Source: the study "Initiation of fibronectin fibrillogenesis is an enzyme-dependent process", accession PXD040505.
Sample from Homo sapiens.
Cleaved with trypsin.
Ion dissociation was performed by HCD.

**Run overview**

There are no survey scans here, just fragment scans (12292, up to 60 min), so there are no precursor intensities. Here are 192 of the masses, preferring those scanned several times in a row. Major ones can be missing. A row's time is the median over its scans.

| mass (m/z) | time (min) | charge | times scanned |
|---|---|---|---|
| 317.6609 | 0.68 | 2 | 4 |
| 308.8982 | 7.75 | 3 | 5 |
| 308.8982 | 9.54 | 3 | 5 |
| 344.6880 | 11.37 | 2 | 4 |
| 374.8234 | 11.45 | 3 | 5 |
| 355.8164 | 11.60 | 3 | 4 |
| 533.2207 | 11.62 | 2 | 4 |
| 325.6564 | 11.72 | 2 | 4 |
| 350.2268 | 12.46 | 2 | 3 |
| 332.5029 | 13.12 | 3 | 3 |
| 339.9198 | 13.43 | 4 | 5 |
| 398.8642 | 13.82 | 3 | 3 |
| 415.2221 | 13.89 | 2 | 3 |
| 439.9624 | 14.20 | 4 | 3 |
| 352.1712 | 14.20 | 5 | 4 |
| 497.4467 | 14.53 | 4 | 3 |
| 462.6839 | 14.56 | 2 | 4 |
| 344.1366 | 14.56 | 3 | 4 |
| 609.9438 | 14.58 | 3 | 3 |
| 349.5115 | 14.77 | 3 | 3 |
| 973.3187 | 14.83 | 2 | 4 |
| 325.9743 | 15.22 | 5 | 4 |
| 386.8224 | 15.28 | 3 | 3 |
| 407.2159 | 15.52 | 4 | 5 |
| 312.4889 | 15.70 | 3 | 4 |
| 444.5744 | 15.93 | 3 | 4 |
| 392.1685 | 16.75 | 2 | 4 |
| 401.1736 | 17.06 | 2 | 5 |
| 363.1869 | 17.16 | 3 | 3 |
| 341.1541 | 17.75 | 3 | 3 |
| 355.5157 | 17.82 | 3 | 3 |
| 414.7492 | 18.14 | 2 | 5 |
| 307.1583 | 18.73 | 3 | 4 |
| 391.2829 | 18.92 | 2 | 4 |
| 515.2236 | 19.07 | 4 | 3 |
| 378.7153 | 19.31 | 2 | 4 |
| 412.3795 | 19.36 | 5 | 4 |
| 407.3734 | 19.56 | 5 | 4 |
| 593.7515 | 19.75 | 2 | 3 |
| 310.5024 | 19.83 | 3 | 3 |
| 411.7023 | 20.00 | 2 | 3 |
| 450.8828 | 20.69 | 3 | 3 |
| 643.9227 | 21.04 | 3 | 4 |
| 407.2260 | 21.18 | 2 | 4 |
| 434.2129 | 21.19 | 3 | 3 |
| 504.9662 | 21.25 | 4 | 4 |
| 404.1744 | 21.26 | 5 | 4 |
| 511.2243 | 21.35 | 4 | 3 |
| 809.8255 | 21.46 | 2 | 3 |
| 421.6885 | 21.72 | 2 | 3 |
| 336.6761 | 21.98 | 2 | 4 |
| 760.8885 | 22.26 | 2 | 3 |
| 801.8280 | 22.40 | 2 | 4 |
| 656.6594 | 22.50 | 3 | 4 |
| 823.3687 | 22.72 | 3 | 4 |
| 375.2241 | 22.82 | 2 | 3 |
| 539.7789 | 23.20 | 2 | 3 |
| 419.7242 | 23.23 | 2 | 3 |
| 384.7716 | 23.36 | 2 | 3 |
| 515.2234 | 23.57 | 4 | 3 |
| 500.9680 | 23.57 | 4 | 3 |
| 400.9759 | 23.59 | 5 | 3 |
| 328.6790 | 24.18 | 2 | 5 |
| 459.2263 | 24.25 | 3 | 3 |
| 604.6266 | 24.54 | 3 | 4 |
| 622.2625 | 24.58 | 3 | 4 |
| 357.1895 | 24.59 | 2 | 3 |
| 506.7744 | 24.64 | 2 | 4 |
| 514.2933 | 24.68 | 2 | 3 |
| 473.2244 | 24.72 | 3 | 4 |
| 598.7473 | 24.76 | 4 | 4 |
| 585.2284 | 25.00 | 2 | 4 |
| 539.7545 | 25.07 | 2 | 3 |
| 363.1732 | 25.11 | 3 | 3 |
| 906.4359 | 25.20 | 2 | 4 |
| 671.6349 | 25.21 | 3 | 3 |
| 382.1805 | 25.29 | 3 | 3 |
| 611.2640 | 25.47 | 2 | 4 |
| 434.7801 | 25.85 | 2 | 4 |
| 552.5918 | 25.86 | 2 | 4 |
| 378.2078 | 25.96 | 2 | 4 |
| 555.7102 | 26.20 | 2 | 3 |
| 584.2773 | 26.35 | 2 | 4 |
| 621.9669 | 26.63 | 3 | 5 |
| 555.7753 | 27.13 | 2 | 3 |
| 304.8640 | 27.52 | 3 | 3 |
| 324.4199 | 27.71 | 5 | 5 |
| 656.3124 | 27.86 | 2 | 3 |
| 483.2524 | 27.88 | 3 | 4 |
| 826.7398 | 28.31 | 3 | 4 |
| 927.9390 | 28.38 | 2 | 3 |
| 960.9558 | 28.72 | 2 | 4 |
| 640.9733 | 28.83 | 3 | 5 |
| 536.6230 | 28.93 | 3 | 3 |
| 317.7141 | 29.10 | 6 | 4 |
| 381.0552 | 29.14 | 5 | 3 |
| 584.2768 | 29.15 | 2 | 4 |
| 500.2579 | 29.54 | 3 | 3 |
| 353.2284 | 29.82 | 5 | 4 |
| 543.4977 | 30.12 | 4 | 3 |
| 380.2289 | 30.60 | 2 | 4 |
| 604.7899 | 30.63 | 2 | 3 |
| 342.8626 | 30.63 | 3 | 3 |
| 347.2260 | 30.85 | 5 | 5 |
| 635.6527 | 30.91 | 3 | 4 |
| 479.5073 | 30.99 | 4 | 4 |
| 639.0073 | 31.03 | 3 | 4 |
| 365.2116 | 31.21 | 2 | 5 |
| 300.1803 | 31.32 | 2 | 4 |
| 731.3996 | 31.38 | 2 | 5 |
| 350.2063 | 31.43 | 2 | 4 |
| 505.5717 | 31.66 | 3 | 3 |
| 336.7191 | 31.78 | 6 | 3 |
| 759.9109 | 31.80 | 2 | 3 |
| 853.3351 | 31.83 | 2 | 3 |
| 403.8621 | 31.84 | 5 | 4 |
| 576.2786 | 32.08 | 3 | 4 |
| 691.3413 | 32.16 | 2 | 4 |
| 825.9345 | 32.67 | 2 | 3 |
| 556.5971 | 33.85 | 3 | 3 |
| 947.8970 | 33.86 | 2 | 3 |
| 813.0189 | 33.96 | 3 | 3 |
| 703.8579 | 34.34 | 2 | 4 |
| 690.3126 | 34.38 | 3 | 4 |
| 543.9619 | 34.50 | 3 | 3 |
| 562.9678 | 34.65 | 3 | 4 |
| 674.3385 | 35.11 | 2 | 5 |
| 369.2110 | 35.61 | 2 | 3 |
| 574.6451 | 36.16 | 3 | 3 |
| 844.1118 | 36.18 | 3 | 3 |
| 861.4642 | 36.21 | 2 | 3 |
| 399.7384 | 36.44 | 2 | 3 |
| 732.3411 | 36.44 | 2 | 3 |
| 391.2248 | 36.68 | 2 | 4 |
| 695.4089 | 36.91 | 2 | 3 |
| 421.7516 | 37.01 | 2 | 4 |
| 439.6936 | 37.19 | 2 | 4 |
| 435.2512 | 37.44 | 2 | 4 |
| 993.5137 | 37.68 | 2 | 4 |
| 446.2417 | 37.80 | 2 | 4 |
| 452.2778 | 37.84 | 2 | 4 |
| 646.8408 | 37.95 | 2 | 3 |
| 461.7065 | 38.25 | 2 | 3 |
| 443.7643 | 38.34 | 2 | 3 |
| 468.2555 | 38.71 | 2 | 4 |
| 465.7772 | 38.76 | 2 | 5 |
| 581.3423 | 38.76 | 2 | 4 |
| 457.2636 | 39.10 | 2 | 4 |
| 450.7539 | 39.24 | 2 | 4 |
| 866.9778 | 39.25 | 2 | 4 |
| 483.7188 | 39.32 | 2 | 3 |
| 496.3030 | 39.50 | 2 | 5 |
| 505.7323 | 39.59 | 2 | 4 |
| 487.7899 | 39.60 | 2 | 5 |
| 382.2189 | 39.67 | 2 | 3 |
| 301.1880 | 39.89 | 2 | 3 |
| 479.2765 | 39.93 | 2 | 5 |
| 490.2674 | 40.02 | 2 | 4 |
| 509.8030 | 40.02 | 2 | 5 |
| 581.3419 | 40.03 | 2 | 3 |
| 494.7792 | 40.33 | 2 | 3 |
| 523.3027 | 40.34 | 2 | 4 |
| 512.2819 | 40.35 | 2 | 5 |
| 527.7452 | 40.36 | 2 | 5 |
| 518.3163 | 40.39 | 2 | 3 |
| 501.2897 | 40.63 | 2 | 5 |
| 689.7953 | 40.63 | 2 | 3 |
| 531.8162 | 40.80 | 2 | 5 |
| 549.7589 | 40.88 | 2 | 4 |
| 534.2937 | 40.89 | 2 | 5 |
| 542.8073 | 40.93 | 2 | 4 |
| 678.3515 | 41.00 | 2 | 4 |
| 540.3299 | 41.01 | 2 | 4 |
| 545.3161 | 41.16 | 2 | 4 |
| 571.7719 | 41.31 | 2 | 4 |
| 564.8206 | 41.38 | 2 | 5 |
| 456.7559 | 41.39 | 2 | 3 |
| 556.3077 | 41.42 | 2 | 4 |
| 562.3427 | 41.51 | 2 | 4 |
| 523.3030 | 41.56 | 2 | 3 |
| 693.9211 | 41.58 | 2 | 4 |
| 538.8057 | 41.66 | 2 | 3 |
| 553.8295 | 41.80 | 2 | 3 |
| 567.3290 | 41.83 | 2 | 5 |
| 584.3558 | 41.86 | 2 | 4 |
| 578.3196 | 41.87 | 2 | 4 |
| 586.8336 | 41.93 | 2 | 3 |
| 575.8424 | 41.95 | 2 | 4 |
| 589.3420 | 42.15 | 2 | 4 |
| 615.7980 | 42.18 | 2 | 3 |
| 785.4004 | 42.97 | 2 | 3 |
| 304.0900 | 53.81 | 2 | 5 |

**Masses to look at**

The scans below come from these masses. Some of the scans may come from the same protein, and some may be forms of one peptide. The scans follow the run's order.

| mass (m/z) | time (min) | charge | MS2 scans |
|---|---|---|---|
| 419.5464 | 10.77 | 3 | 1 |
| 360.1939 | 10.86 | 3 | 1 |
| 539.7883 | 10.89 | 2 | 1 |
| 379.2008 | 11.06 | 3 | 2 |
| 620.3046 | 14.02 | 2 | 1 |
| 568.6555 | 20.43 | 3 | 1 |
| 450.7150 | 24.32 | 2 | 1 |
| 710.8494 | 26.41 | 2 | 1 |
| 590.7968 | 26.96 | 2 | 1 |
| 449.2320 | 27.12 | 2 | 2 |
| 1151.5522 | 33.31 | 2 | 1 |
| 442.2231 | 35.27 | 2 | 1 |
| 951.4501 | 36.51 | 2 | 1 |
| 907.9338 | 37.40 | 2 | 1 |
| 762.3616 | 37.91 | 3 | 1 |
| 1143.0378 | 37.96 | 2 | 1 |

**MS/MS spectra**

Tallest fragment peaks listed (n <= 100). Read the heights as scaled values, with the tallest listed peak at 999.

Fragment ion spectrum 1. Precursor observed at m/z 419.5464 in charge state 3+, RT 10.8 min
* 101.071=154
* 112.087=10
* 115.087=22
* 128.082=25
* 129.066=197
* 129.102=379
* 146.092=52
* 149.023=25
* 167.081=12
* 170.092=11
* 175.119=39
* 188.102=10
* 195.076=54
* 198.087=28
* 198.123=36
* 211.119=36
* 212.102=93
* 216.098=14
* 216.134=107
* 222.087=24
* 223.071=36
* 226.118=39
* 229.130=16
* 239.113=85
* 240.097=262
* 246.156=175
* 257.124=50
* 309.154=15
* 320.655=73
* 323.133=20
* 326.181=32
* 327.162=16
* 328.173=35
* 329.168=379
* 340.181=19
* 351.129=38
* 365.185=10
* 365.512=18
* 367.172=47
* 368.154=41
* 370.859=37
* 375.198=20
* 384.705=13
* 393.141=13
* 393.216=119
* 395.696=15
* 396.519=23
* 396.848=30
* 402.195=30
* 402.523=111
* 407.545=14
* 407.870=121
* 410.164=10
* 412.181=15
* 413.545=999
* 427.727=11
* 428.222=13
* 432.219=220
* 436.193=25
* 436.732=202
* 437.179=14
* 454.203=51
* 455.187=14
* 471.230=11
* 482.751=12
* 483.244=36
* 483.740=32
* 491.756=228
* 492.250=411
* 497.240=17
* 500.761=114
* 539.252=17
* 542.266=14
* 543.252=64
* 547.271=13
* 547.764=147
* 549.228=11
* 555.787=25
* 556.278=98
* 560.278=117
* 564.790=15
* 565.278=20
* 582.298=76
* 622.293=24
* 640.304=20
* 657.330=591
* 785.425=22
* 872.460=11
Ranked matches: {"QQQSKPQGEAR": "probable"}
Explained peaks: 175.119 y1, 246.156 y2, 375.198 y3, 188.102 y3²⁺, 432.219 y4, 560.278 y5, 657.330 y6, 329.168 y6²⁺, 785.425 y7, 393.216 y7²⁺, 872.460 y8, 436.732 y8²⁺, 500.761 y9²⁺, 564.790 y10²⁺, 257.124 b2, 542.266 y5-H2O, 543.252 y5-NH3, 640.304 y6-NH3, 320.655 y6-NH3²⁺, 384.705 y7-NH3²⁺, 427.727 y8-H2O²⁺, 428.222 y8-NH3²⁺, 491.756 y9-H2O²⁺, 492.250 y9-NH3²⁺, 555.787 y10-H2O²⁺, 556.278 y10-NH3²⁺, 239.113 b2-H2O, 240.097 b2-NH3, 367.172 b3-H2O, 368.154 b3-NH3, 454.203 b4-H2O, 455.187 b4-NH3, 582.298 b5-H2O, 340.181 b6-H2O²⁺, 497.240 b9-H2O²⁺, 101.071 a1, 229.130 a2, 413.545 precursor-H2O³⁺, 198.087 int(QS-H2O), 198.123 int(PQ-CO), 216.098 int(QS), 216.134 int(SK), 226.118 int(PQ), 412.181 int(PQGE), 112.087 imm(R-NH3)

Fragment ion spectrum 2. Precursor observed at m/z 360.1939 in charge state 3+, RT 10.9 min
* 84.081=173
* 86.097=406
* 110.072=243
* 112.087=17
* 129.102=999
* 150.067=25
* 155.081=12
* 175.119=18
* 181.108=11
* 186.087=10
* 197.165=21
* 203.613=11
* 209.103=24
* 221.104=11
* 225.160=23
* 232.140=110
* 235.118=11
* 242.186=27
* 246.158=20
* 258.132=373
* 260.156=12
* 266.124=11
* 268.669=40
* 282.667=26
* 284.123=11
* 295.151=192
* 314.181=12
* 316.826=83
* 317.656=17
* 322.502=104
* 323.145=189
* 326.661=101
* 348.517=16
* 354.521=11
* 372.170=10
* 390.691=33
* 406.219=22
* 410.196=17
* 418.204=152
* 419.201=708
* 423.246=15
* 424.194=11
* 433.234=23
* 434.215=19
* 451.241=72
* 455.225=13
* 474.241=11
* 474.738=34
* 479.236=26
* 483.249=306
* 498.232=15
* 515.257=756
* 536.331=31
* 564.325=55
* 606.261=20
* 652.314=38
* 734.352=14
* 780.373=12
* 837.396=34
Ranked matches: {"LKGGAHPGEGR": "probable"}
Explained peaks: 175.119 y1, 232.140 y2, 418.204 y4, 515.257 y5, 258.132 y5²⁺, 652.314 y6, 326.661 y6²⁺, 780.373 y8, 390.691 y8²⁺, 837.396 y9, 419.201 y9²⁺, 483.249 y10²⁺, 322.502 y10³⁺, 242.186 b2, 564.325 b6, 282.667 b6²⁺, 498.232 y5-NH3, 317.656 y6-H2O²⁺, 410.196 y9-H2O²⁺, 474.241 y10-H2O²⁺, 474.738 y10-NH3²⁺, 225.160 b2-NH3, 536.331 a6, 354.521 precursor-NH3³⁺, 155.081 int(PG), 181.108 int(AH-CO), 186.087 int(GGA), 209.103 int(AH), 235.118 int(HP), 266.124 int(GAH), 284.123 int(PGE), 314.181 int(KGGA), 323.145 int(GGAH), 84.081 imm(K-NH3), 86.097 imm(L/I), 110.072 imm(H), 112.087 imm(R-NH3)

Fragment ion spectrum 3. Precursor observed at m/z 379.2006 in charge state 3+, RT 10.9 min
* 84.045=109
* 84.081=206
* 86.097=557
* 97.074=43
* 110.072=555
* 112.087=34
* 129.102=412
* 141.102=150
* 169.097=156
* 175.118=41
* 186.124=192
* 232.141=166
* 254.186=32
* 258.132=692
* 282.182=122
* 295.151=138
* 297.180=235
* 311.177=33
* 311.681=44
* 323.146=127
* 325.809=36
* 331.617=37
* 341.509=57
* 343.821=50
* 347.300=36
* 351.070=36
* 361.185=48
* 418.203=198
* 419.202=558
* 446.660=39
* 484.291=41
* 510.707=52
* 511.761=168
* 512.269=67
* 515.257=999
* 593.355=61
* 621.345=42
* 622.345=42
Ranked matches: {"LK(+57.02)GGAHPGEGR": "unlikely", "(+57.02)-LKGGAHPGEGR": "unlikely"}
Localization is not certain.
Explained peaks (first sequence): 175.118 y1, 232.141 y2, 361.185 y3, 418.203 y4, 515.257 y5, 258.132 y5²⁺, 419.202 y9²⁺, 511.761 y10²⁺, 341.509 y10³⁺, 484.291 b5, 621.345 b6, 311.177 b6²⁺, 282.182 b2-NH3, 141.102 b2-H2O²⁺, 593.355 a6, 323.146 int(GGAH), 84.045 imm(E-H2O), 86.097 imm(L/I), 110.072 imm(H), 112.087 imm(R-NH3)

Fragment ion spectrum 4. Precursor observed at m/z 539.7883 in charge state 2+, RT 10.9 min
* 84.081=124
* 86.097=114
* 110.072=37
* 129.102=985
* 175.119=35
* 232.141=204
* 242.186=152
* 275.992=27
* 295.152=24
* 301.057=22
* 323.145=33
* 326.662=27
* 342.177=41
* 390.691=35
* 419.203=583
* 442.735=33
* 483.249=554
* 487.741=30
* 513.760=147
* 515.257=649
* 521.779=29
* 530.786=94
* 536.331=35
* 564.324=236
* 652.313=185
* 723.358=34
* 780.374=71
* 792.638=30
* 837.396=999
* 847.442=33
Same neutral mass as scan 2, in a different charge state and at about the same time. Shared peaks include scan 2's y5, y6, y6²⁺, y8, y8²⁺, y9, y9²⁺ and y10²⁺.
Ranked matches: {"LKGGAHPGEGR": "confident"}
Explained peaks: 175.119 y1, 232.141 y2, 515.257 y5, 652.313 y6, 326.662 y6²⁺, 723.358 y7, 780.374 y8, 390.691 y8²⁺, 837.396 y9, 419.203 y9²⁺, 483.249 y10²⁺, 242.186 b2, 564.324 b6, 847.442 b9, 536.331 a6, 530.786 precursor-H2O²⁺, 323.145 int(GGAH), 84.081 imm(K-NH3), 86.097 imm(L/I), 110.072 imm(H)

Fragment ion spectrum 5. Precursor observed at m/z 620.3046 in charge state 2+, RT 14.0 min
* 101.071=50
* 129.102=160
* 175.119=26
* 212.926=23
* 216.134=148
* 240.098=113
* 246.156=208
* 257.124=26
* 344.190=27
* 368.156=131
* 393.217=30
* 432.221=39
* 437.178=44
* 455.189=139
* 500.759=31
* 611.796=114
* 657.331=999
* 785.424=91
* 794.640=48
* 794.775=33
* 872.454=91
Against scan 1, this peptide measures about 17.02 Da lighter. The peaks in common include scan 1's y1, y2, y4, y6, y7, y7²⁺, y8 and y9²⁺. Shifted by that mass: that scan's b2 to 240.098.
Ranked matches: {"(-17.03)-QQQSKPQGEAR": "confident"}
Explained peaks: 175.119 y1, 246.156 y2, 432.221 y4, 657.331 y6, 785.424 y7, 393.217 y7²⁺, 872.454 y8, 500.759 y9²⁺, 240.098 b2, 368.156 b3, 455.189 b4, 437.178 b4-H2O, 611.796 precursor-NH3²⁺, 216.134 int(SK), 257.124 int(QQ), 344.190 int(QSK), 101.071 imm(Q)

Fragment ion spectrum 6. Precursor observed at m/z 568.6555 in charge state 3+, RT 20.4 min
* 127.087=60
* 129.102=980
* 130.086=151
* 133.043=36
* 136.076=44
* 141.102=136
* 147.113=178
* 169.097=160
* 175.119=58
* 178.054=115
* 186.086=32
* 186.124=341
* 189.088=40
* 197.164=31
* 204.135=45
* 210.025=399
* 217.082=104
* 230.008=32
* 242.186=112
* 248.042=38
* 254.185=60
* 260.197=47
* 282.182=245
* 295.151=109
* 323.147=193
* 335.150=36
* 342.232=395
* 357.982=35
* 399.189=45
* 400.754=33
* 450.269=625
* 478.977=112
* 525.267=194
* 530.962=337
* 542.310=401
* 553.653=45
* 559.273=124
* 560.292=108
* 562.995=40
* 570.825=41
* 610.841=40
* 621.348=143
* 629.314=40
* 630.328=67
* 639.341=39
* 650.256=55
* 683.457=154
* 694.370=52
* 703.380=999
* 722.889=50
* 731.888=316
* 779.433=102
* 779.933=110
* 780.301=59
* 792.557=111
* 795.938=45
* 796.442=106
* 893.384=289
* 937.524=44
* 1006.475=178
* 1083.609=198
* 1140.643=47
Ranked matches: {"LKGGAH(+57.02)PGEGRVEVLK": "possible", "LK(+57.02)GGAHPGEGRVEVLK": "unlikely"}
Localization is not certain.
Explained peaks (first sequence): 147.113 y1, 260.197 y2, 400.754 y7²⁺, 1083.609 y10, 542.310 y10²⁺, 639.341 y11²⁺, 703.380 y13²⁺, 731.888 y14²⁺, 795.938 y15²⁺, 530.962 y15³⁺, 242.186 b2, 621.348 b6, 722.889 b14²⁺, 779.433 b15²⁺, 129.102 y1-H2O, 130.086 y1-NH3, 694.370 y13-H2O²⁺, 282.182 b3-NH3, 141.102 b3-H2O²⁺, 186.086 int(GGA), 323.147 int(GAH(+57.02)), 779.933 b15²⁺ iso1

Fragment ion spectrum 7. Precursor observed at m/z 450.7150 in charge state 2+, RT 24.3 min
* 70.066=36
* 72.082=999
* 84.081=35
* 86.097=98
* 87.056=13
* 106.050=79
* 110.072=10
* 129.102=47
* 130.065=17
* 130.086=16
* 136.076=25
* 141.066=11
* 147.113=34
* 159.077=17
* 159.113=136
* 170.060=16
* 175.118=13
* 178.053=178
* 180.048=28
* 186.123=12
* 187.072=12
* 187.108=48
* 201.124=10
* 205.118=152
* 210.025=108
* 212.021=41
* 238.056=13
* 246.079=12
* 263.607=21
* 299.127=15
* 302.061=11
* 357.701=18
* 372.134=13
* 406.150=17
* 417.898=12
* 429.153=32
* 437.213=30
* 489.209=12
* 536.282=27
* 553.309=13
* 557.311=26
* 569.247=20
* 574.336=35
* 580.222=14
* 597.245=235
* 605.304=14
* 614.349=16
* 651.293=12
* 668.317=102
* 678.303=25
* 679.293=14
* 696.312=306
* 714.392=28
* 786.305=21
Ranked matches: {"C(+57.02)PGGGPAVVS": "confident"}
Explained peaks: 106.050 y1, 205.118 y2, 372.134 b4, 429.153 b5, 597.245 b7, 696.312 b8, 187.108 y2-H2O, 678.303 b8-H2O, 569.247 a7, 668.317 a8, 437.213 int(PGGGPA), 70.066 imm(P), 72.082 imm(V)

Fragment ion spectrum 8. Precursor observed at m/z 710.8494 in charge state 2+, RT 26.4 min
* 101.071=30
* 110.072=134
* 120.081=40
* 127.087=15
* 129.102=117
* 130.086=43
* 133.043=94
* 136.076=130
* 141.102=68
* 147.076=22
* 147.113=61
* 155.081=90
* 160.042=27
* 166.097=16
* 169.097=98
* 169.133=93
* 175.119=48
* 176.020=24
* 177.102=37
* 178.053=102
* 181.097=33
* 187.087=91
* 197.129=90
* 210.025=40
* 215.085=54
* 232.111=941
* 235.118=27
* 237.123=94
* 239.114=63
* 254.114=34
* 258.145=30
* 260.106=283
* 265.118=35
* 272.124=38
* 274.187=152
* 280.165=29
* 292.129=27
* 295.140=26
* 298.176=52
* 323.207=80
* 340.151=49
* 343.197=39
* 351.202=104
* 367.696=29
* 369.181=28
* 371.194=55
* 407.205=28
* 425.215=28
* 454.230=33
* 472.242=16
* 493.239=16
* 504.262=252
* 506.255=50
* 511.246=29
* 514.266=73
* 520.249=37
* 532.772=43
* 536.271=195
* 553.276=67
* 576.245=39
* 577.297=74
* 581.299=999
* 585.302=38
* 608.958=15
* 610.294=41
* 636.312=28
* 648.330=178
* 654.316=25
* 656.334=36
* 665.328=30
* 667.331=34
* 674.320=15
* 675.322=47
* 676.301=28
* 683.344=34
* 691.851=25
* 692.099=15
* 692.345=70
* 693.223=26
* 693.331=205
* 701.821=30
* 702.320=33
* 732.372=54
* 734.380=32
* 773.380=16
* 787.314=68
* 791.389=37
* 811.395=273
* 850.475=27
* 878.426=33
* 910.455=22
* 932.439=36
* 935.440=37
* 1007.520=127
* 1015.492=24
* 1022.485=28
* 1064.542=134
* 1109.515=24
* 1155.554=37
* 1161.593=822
Ranked matches: {"C(+57.02)VPGPVYAASSGQK": "confident"}
Explained peaks: 147.113 y1, 506.255 y5, 577.297 y6, 648.330 y7, 811.395 y8, 910.455 y9, 1007.520 y10, 504.262 y10²⁺, 1064.542 y11, 532.772 y11²⁺, 1161.593 y12, 581.299 y12²⁺, 260.106 b2, 610.294 b6, 773.380 b7, 129.102 y1-H2O, 130.086 y1-NH3, 258.145 y2-NH3, 133.043 a1, 232.111 a2, 127.087 int(PG-CO), 155.081 int(PG), 169.133 int(VP-CO), 197.129 int(VP), 351.202 int(VPGP), 514.266 int(PGPVY), 585.302 int(PGPVYA), 101.071 imm(Q), 136.076 imm(Y)

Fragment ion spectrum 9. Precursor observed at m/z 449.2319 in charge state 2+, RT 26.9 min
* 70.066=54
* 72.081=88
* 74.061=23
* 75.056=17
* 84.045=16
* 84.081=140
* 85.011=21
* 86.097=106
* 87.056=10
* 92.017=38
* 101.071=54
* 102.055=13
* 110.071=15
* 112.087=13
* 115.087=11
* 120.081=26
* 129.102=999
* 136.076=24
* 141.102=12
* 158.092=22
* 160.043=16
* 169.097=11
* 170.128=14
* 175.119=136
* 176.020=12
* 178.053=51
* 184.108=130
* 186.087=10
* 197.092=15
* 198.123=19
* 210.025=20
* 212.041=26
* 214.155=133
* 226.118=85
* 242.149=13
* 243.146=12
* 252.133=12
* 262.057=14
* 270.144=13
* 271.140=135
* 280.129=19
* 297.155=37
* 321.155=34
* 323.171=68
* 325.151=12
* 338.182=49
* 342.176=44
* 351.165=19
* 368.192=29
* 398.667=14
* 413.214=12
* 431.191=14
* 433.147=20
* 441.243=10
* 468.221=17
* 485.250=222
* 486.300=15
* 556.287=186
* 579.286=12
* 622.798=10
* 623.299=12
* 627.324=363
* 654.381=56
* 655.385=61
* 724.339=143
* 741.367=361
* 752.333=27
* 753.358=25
Ranked matches: {"(+57.02)-VNAAFYR": "probable"}
Explained peaks: 175.119 y1, 338.182 y2, 485.250 y3, 556.287 y4, 627.324 y5, 741.367 y6, 271.140 b2, 342.176 b3, 413.214 b4, 158.092 y1-NH3, 321.155 y2-NH3, 468.221 y3-NH3, 724.339 y6-NH3, 325.151 b3-NH3, 129.102 a1, 243.146 a2, 186.087 int(NA), 72.081 imm(V), 87.056 imm(N), 112.087 imm(R-NH3), 120.081 imm(F), 136.076 imm(Y)

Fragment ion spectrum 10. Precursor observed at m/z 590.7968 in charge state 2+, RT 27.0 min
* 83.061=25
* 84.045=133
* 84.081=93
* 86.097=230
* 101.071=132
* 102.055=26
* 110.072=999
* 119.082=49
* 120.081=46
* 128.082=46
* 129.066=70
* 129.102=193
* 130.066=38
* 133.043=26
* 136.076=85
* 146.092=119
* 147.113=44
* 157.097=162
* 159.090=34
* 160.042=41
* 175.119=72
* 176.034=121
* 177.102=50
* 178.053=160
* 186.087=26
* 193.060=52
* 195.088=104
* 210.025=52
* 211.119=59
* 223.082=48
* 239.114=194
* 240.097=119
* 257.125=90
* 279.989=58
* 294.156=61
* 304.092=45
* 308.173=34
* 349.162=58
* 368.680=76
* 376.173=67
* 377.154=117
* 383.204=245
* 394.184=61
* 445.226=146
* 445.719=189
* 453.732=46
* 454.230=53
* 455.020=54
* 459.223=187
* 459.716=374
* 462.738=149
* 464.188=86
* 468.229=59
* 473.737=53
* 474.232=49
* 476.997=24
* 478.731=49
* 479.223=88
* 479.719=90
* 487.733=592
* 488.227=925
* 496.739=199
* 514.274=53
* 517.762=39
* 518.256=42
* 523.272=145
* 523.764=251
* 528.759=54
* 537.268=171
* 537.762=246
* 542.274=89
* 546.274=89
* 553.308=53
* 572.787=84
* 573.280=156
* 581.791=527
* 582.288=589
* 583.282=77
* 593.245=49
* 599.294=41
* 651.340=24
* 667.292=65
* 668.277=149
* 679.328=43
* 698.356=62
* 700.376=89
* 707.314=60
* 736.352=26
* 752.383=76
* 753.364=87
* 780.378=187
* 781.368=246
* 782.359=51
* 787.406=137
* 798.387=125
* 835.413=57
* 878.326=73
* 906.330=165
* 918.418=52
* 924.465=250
Ranked matches: {"QQHSFGLHGVA": "confident"}
Explained peaks: 383.204 y4, 553.308 y6, 700.376 y7, 787.406 y8, 924.465 y9, 462.738 y9²⁺, 257.125 b2, 394.184 b3, 798.387 b7, 468.229 b8²⁺, 496.739 b9²⁺, 546.274 b10²⁺, 453.732 y9-H2O²⁺, 517.762 y10-H2O²⁺, 518.256 y10-NH3²⁺, 239.114 b2-H2O, 240.097 b2-NH3, 376.173 b3-H2O, 377.154 b3-NH3, 464.188 b4-NH3, 667.292 b6-H2O, 668.277 b6-NH3, 780.378 b7-H2O, 781.368 b7-NH3, 918.418 b8-NH3, 459.223 b8-H2O²⁺, 459.716 b8-NH3²⁺, 487.733 b9-H2O²⁺, 488.227 b9-NH3²⁺, 537.268 b10-H2O²⁺, 537.762 b10-NH3²⁺, 101.071 a1, 581.791 precursor-H2O²⁺, 582.288 precursor-NH3²⁺, 129.102 int(GV-CO), 157.097 int(GV), 195.088 int(HG), 294.156 int(HGV), 308.173 int(GLH), 84.045 imm(Q-NH3), 86.097 imm(L/I), 110.072 imm(H), 120.081 imm(F), 454.230 y9-H2O²⁺ iso1

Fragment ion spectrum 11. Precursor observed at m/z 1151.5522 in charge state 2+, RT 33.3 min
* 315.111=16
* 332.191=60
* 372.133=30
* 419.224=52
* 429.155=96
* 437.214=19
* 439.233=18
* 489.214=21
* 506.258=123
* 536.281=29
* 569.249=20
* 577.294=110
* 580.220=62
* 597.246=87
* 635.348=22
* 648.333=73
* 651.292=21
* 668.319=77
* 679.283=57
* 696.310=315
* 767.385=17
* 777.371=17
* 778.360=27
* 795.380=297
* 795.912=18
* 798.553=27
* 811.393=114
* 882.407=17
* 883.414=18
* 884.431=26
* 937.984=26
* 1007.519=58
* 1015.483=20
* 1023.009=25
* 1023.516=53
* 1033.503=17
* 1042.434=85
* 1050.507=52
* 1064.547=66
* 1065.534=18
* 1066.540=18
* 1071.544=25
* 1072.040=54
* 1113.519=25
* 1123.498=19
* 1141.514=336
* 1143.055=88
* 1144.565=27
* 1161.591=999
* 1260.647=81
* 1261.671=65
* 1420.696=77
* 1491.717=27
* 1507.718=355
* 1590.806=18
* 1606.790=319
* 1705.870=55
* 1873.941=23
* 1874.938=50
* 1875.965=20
Compared with scan 8, the neutral mass is about 881.41 Da heavier. Shared peaks include scan 8's y5, y6, y7, y8, y10, y11 and y12. Moved by the same mass: that scan's b2 to 1141.514 (b12 here), b6 to 1491.717 (b16 here).
Ranked matches: {"C(+57.02)PGGGPAVVSC(+57.02)VPGPVYAASSGQK": "confident"}
Explained peaks: 332.191 y3, 419.224 y4, 506.258 y5, 577.294 y6, 648.333 y7, 811.393 y8, 1007.519 y10, 1064.547 y11, 1161.591 y12, 1260.647 y13, 1420.696 y14, 1507.718 y15, 1606.790 y16, 1705.870 y17, 1873.941 y19, 1023.009 y22²⁺, 1071.544 y23²⁺, 315.111 b3, 372.133 b4, 429.155 b5, 597.246 b7, 696.310 b8, 795.380 b9, 882.407 b10, 1042.434 b11, 1141.514 b12, 1491.717 b16, 1144.565 y12-NH3, 777.371 b9-H2O, 1123.498 b12-H2O, 569.249 a7, 668.319 a8, 767.385 a9, 1113.519 a12, 1143.055 precursor-NH3²⁺, 437.214 int(PGGGPA), 883.414 b10 iso1, 1023.516 y22²⁺ iso1, 1072.040 y23²⁺ iso1, 1874.938 y19 iso1

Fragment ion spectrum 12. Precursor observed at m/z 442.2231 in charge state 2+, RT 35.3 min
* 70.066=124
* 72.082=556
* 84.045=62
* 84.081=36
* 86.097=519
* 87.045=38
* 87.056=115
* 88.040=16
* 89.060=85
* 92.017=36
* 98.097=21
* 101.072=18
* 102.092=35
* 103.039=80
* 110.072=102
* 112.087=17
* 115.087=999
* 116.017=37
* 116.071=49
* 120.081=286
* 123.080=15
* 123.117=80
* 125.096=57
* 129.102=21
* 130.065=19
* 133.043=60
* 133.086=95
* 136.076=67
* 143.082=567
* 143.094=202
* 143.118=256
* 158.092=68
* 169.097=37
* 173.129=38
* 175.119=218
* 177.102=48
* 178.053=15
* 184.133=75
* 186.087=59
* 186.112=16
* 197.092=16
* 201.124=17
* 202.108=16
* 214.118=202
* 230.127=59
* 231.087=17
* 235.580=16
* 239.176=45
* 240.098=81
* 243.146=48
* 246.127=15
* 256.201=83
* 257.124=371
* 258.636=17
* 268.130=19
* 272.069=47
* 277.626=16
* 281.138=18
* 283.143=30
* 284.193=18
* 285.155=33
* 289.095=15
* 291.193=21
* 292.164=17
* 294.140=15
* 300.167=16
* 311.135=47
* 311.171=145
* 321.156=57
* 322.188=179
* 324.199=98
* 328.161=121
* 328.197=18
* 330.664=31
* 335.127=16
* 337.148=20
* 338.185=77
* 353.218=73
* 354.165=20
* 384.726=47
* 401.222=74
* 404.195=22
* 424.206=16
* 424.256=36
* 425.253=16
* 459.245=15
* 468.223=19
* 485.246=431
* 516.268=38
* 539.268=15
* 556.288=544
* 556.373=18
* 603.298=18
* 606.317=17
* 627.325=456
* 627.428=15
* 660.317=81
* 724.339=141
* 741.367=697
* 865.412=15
Compared with scan 9, this peptide measures about 14.02 Da lighter. Recurring here: that scan's y1, y2, y3, y4, y5 and y6. Shifted by that mass: scan 9's b2 to 257.124, b3 to 328.161.
Ranked matches: {"(+43.01)-VNAAFYR": "probable"}
Explained peaks: 175.119 y1, 338.185 y2, 485.246 y3, 556.288 y4, 627.325 y5, 741.367 y6, 143.082 b1, 257.124 b2, 328.161 b3, 158.092 y1-NH3, 321.156 y2-NH3, 468.223 y3-NH3, 724.339 y6-NH3, 240.098 b2-NH3, 311.135 b3-NH3, 115.087 a1, 300.167 a3, 186.087 int(NA), 404.195 int(NAAF), 72.082 imm(V), 87.056 imm(N), 112.087 imm(R-NH3), 120.081 imm(F), 136.076 imm(Y)

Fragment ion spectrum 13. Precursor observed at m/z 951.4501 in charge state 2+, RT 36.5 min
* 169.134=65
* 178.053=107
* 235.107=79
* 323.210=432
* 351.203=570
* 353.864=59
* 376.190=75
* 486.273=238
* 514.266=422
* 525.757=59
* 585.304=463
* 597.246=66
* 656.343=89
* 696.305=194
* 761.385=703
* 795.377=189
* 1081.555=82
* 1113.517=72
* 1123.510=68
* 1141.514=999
Against scan 11, this peptide measures about 400.20 Da lighter. Recurring here: scan 11's b7, b8, b9 and b12. Moved by the same mass: scan 11's y12 to 761.385 (y8 here).
Ranked matches: {"C(+57.02)PGGGPAVVSC(+57.02)VPGPVYAAS": "possible"}
Explained peaks: 761.385 y8, 597.246 b7, 696.305 b8, 795.377 b9, 1141.514 b12, 1123.510 b12-H2O, 1113.517 a12, 235.107 int(YA), 351.203 int(VPGP), 514.266 int(PGPVY), 585.304 int(PGPVYA)

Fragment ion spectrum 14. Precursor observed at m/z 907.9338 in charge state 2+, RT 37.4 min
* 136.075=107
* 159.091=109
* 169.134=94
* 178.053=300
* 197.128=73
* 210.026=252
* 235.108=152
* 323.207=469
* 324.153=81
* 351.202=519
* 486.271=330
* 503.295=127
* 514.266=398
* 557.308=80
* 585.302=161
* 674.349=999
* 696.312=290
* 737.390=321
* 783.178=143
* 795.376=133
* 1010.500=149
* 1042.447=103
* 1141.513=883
Against scan 11, the neutral mass is about 487.24 Da lighter. Shared peaks include scan 11's b8, b9, b11 and b12. Shifted by that mass: scan 11's y8 to 324.153 (y3 here), y12 to 674.349 (y7 here).
Ranked matches: {"C(+57.02)PGGGPAVVSC(+57.02)VPGPVYAA": "probable"}
Explained peaks: 324.153 y3, 674.349 y7, 696.312 b8, 795.376 b9, 1042.447 b11, 1141.513 b12, 169.134 int(VP-CO), 197.128 int(VP), 235.108 int(YA), 351.202 int(VPGP), 514.266 int(PGPVY), 585.302 int(PGPVYA), 136.075 imm(Y)

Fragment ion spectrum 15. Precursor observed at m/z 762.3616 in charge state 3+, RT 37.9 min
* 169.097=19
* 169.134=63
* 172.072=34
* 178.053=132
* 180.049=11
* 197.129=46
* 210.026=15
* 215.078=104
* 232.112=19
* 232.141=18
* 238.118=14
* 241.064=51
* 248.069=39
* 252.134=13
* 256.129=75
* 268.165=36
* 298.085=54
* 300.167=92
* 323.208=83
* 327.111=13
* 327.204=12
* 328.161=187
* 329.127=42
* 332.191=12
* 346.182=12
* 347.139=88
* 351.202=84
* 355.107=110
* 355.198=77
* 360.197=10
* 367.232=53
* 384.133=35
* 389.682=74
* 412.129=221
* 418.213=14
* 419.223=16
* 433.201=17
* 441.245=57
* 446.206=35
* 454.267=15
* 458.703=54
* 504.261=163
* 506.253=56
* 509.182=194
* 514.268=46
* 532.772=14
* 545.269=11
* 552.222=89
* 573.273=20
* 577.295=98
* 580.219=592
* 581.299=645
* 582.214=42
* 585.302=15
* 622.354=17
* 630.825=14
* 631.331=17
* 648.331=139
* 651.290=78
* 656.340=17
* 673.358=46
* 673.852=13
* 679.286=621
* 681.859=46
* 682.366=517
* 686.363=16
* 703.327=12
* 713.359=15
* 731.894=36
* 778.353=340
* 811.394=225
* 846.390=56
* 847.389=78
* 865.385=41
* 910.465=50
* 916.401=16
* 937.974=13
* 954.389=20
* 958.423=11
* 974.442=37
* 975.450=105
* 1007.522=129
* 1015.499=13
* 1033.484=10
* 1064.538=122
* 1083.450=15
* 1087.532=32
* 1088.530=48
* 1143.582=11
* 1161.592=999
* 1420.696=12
Compared with scan 11, this peptide measures about 17.03 Da lighter. Shared peaks include scan 11's y5, y6, y7, y8, y10, y11, y12 and y14. Moved by the same mass: that scan's b3 to 298.085, b4 to 355.107, b5 to 412.129, b7 to 580.219, b8 to 679.286.
Ranked matches: {"C(+39.99)PGGGPAVVSC(+57.02)VPGPVYAASSGQK": "likely"}
Explained peaks: 332.191 y3, 419.223 y4, 506.253 y5, 577.295 y6, 648.331 y7, 811.394 y8, 910.465 y9, 1007.522 y10, 504.261 y10²⁺, 1064.538 y11, 532.772 y11²⁺, 1161.592 y12, 581.299 y12²⁺, 630.825 y13²⁺, 1420.696 y14, 241.064 b2, 298.085 b3, 355.107 b4, 412.129 b5, 509.182 b6, 580.219 b7, 679.286 b8, 778.353 b9, 865.385 b10, 1143.582 y12-H2O, 327.111 a4, 384.133 a5, 552.222 a7, 651.290 a8, 169.097 int(PA), 169.134 int(VP-CO), 172.072 int(GGG), 197.129 int(VP), 248.069 int(SC(+57.02)), 252.134 int(PGP), 268.165 int(PAV), 329.127 int(VSC(+57.02)-H2O), 347.139 int(VSC(+57.02)), 351.202 int(VPGP), 367.232 int(PAVV), 446.206 int(VVSC(+57.02)), 454.267 int(PAVVS), 514.268 int(PGPVY), 585.302 int(PGPVYA), 631.331 y13²⁺ iso1

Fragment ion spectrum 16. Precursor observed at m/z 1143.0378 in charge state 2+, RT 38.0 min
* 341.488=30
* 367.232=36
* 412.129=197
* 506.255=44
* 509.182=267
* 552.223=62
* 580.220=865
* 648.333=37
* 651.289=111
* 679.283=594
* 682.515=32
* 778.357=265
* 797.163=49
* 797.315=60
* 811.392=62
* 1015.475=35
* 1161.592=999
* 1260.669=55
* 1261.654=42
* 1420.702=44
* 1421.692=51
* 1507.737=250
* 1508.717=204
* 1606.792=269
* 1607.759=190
Ranked matches: {"C(+39.99)PGGGPAVVSC(+57.02)VPGPVYAASSGQK": "unlikely"}
Explained peaks: 506.255 y5, 648.333 y7, 811.392 y8, 1161.592 y12, 1260.669 y13, 1420.702 y14, 1507.737 y15, 1606.792 y16, 412.129 b5, 509.182 b6, 580.220 b7, 679.283 b8, 778.357 b9, 552.223 a7, 651.289 a8, 367.232 int(PAVV)

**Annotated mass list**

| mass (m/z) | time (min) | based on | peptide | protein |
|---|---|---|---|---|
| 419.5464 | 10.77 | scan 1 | QQQSKPQGEAR | LOXL3 |
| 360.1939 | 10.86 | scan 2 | LKGGAHPGEGR | LOXL3 |
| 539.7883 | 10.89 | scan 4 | LKGGAHPGEGR | LOXL3 |
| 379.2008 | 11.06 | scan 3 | LK(+57.02)GGAHPGEGR (only a guess) | LOXL3, if the peptide is right |
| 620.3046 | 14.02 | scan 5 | (-17.03)-QQQSKPQGEAR | LOXL3 |
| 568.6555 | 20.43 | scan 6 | LKGGAH(+57.02)PGEGRVEVLK (only a guess) | LOXL3, if the peptide is right |
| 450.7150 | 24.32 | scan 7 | C(+57.02)PGGGPAVVS | LOXL3 |
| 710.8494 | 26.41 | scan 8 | C(+57.02)VPGPVYAASSGQK | LOXL3 |
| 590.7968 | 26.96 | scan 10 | QQHSFGLHGVA | LOXL3 |
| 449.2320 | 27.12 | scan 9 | (+57.02)-VNAAFYR | LOXL3 |
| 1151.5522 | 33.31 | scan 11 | C(+57.02)PGGGPAVVSC(+57.02)VPGPVYAASSGQK | LOXL3 |
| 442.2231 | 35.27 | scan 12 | (+43.01)-VNAAFYR | LOXL3 |
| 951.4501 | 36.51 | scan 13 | C(+57.02)PGGGPAVVSC(+57.02)VPGPVYAAS (uncertain) | LOXL3, if the peptide is right |
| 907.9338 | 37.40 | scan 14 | C(+57.02)PGGGPAVVSC(+57.02)VPGPVYAA | LOXL3 |
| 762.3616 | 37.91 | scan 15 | C(+39.99)PGGGPAVVSC(+57.02)VPGPVYAASSGQK (uncertain) | LOXL3, if the peptide is right |
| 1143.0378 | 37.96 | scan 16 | C(+39.99)PGGGPAVVSC(+57.02)VPGPVYAASSGQK (only a guess) | LOXL3, if the peptide is right |

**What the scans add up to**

- Scans 1, 2, 4, 5, 7, 8, 9, 10, 11, 12 and 14: 8 peptides of Lysyl oxidase homolog 3 (LOXL3, P58215). These scans cover residues 225-231, 237-247, 271-294, 296-306 and 309-319 of its 753 residues. Scans 3, 6, 13, 15 and 16 may belong here too.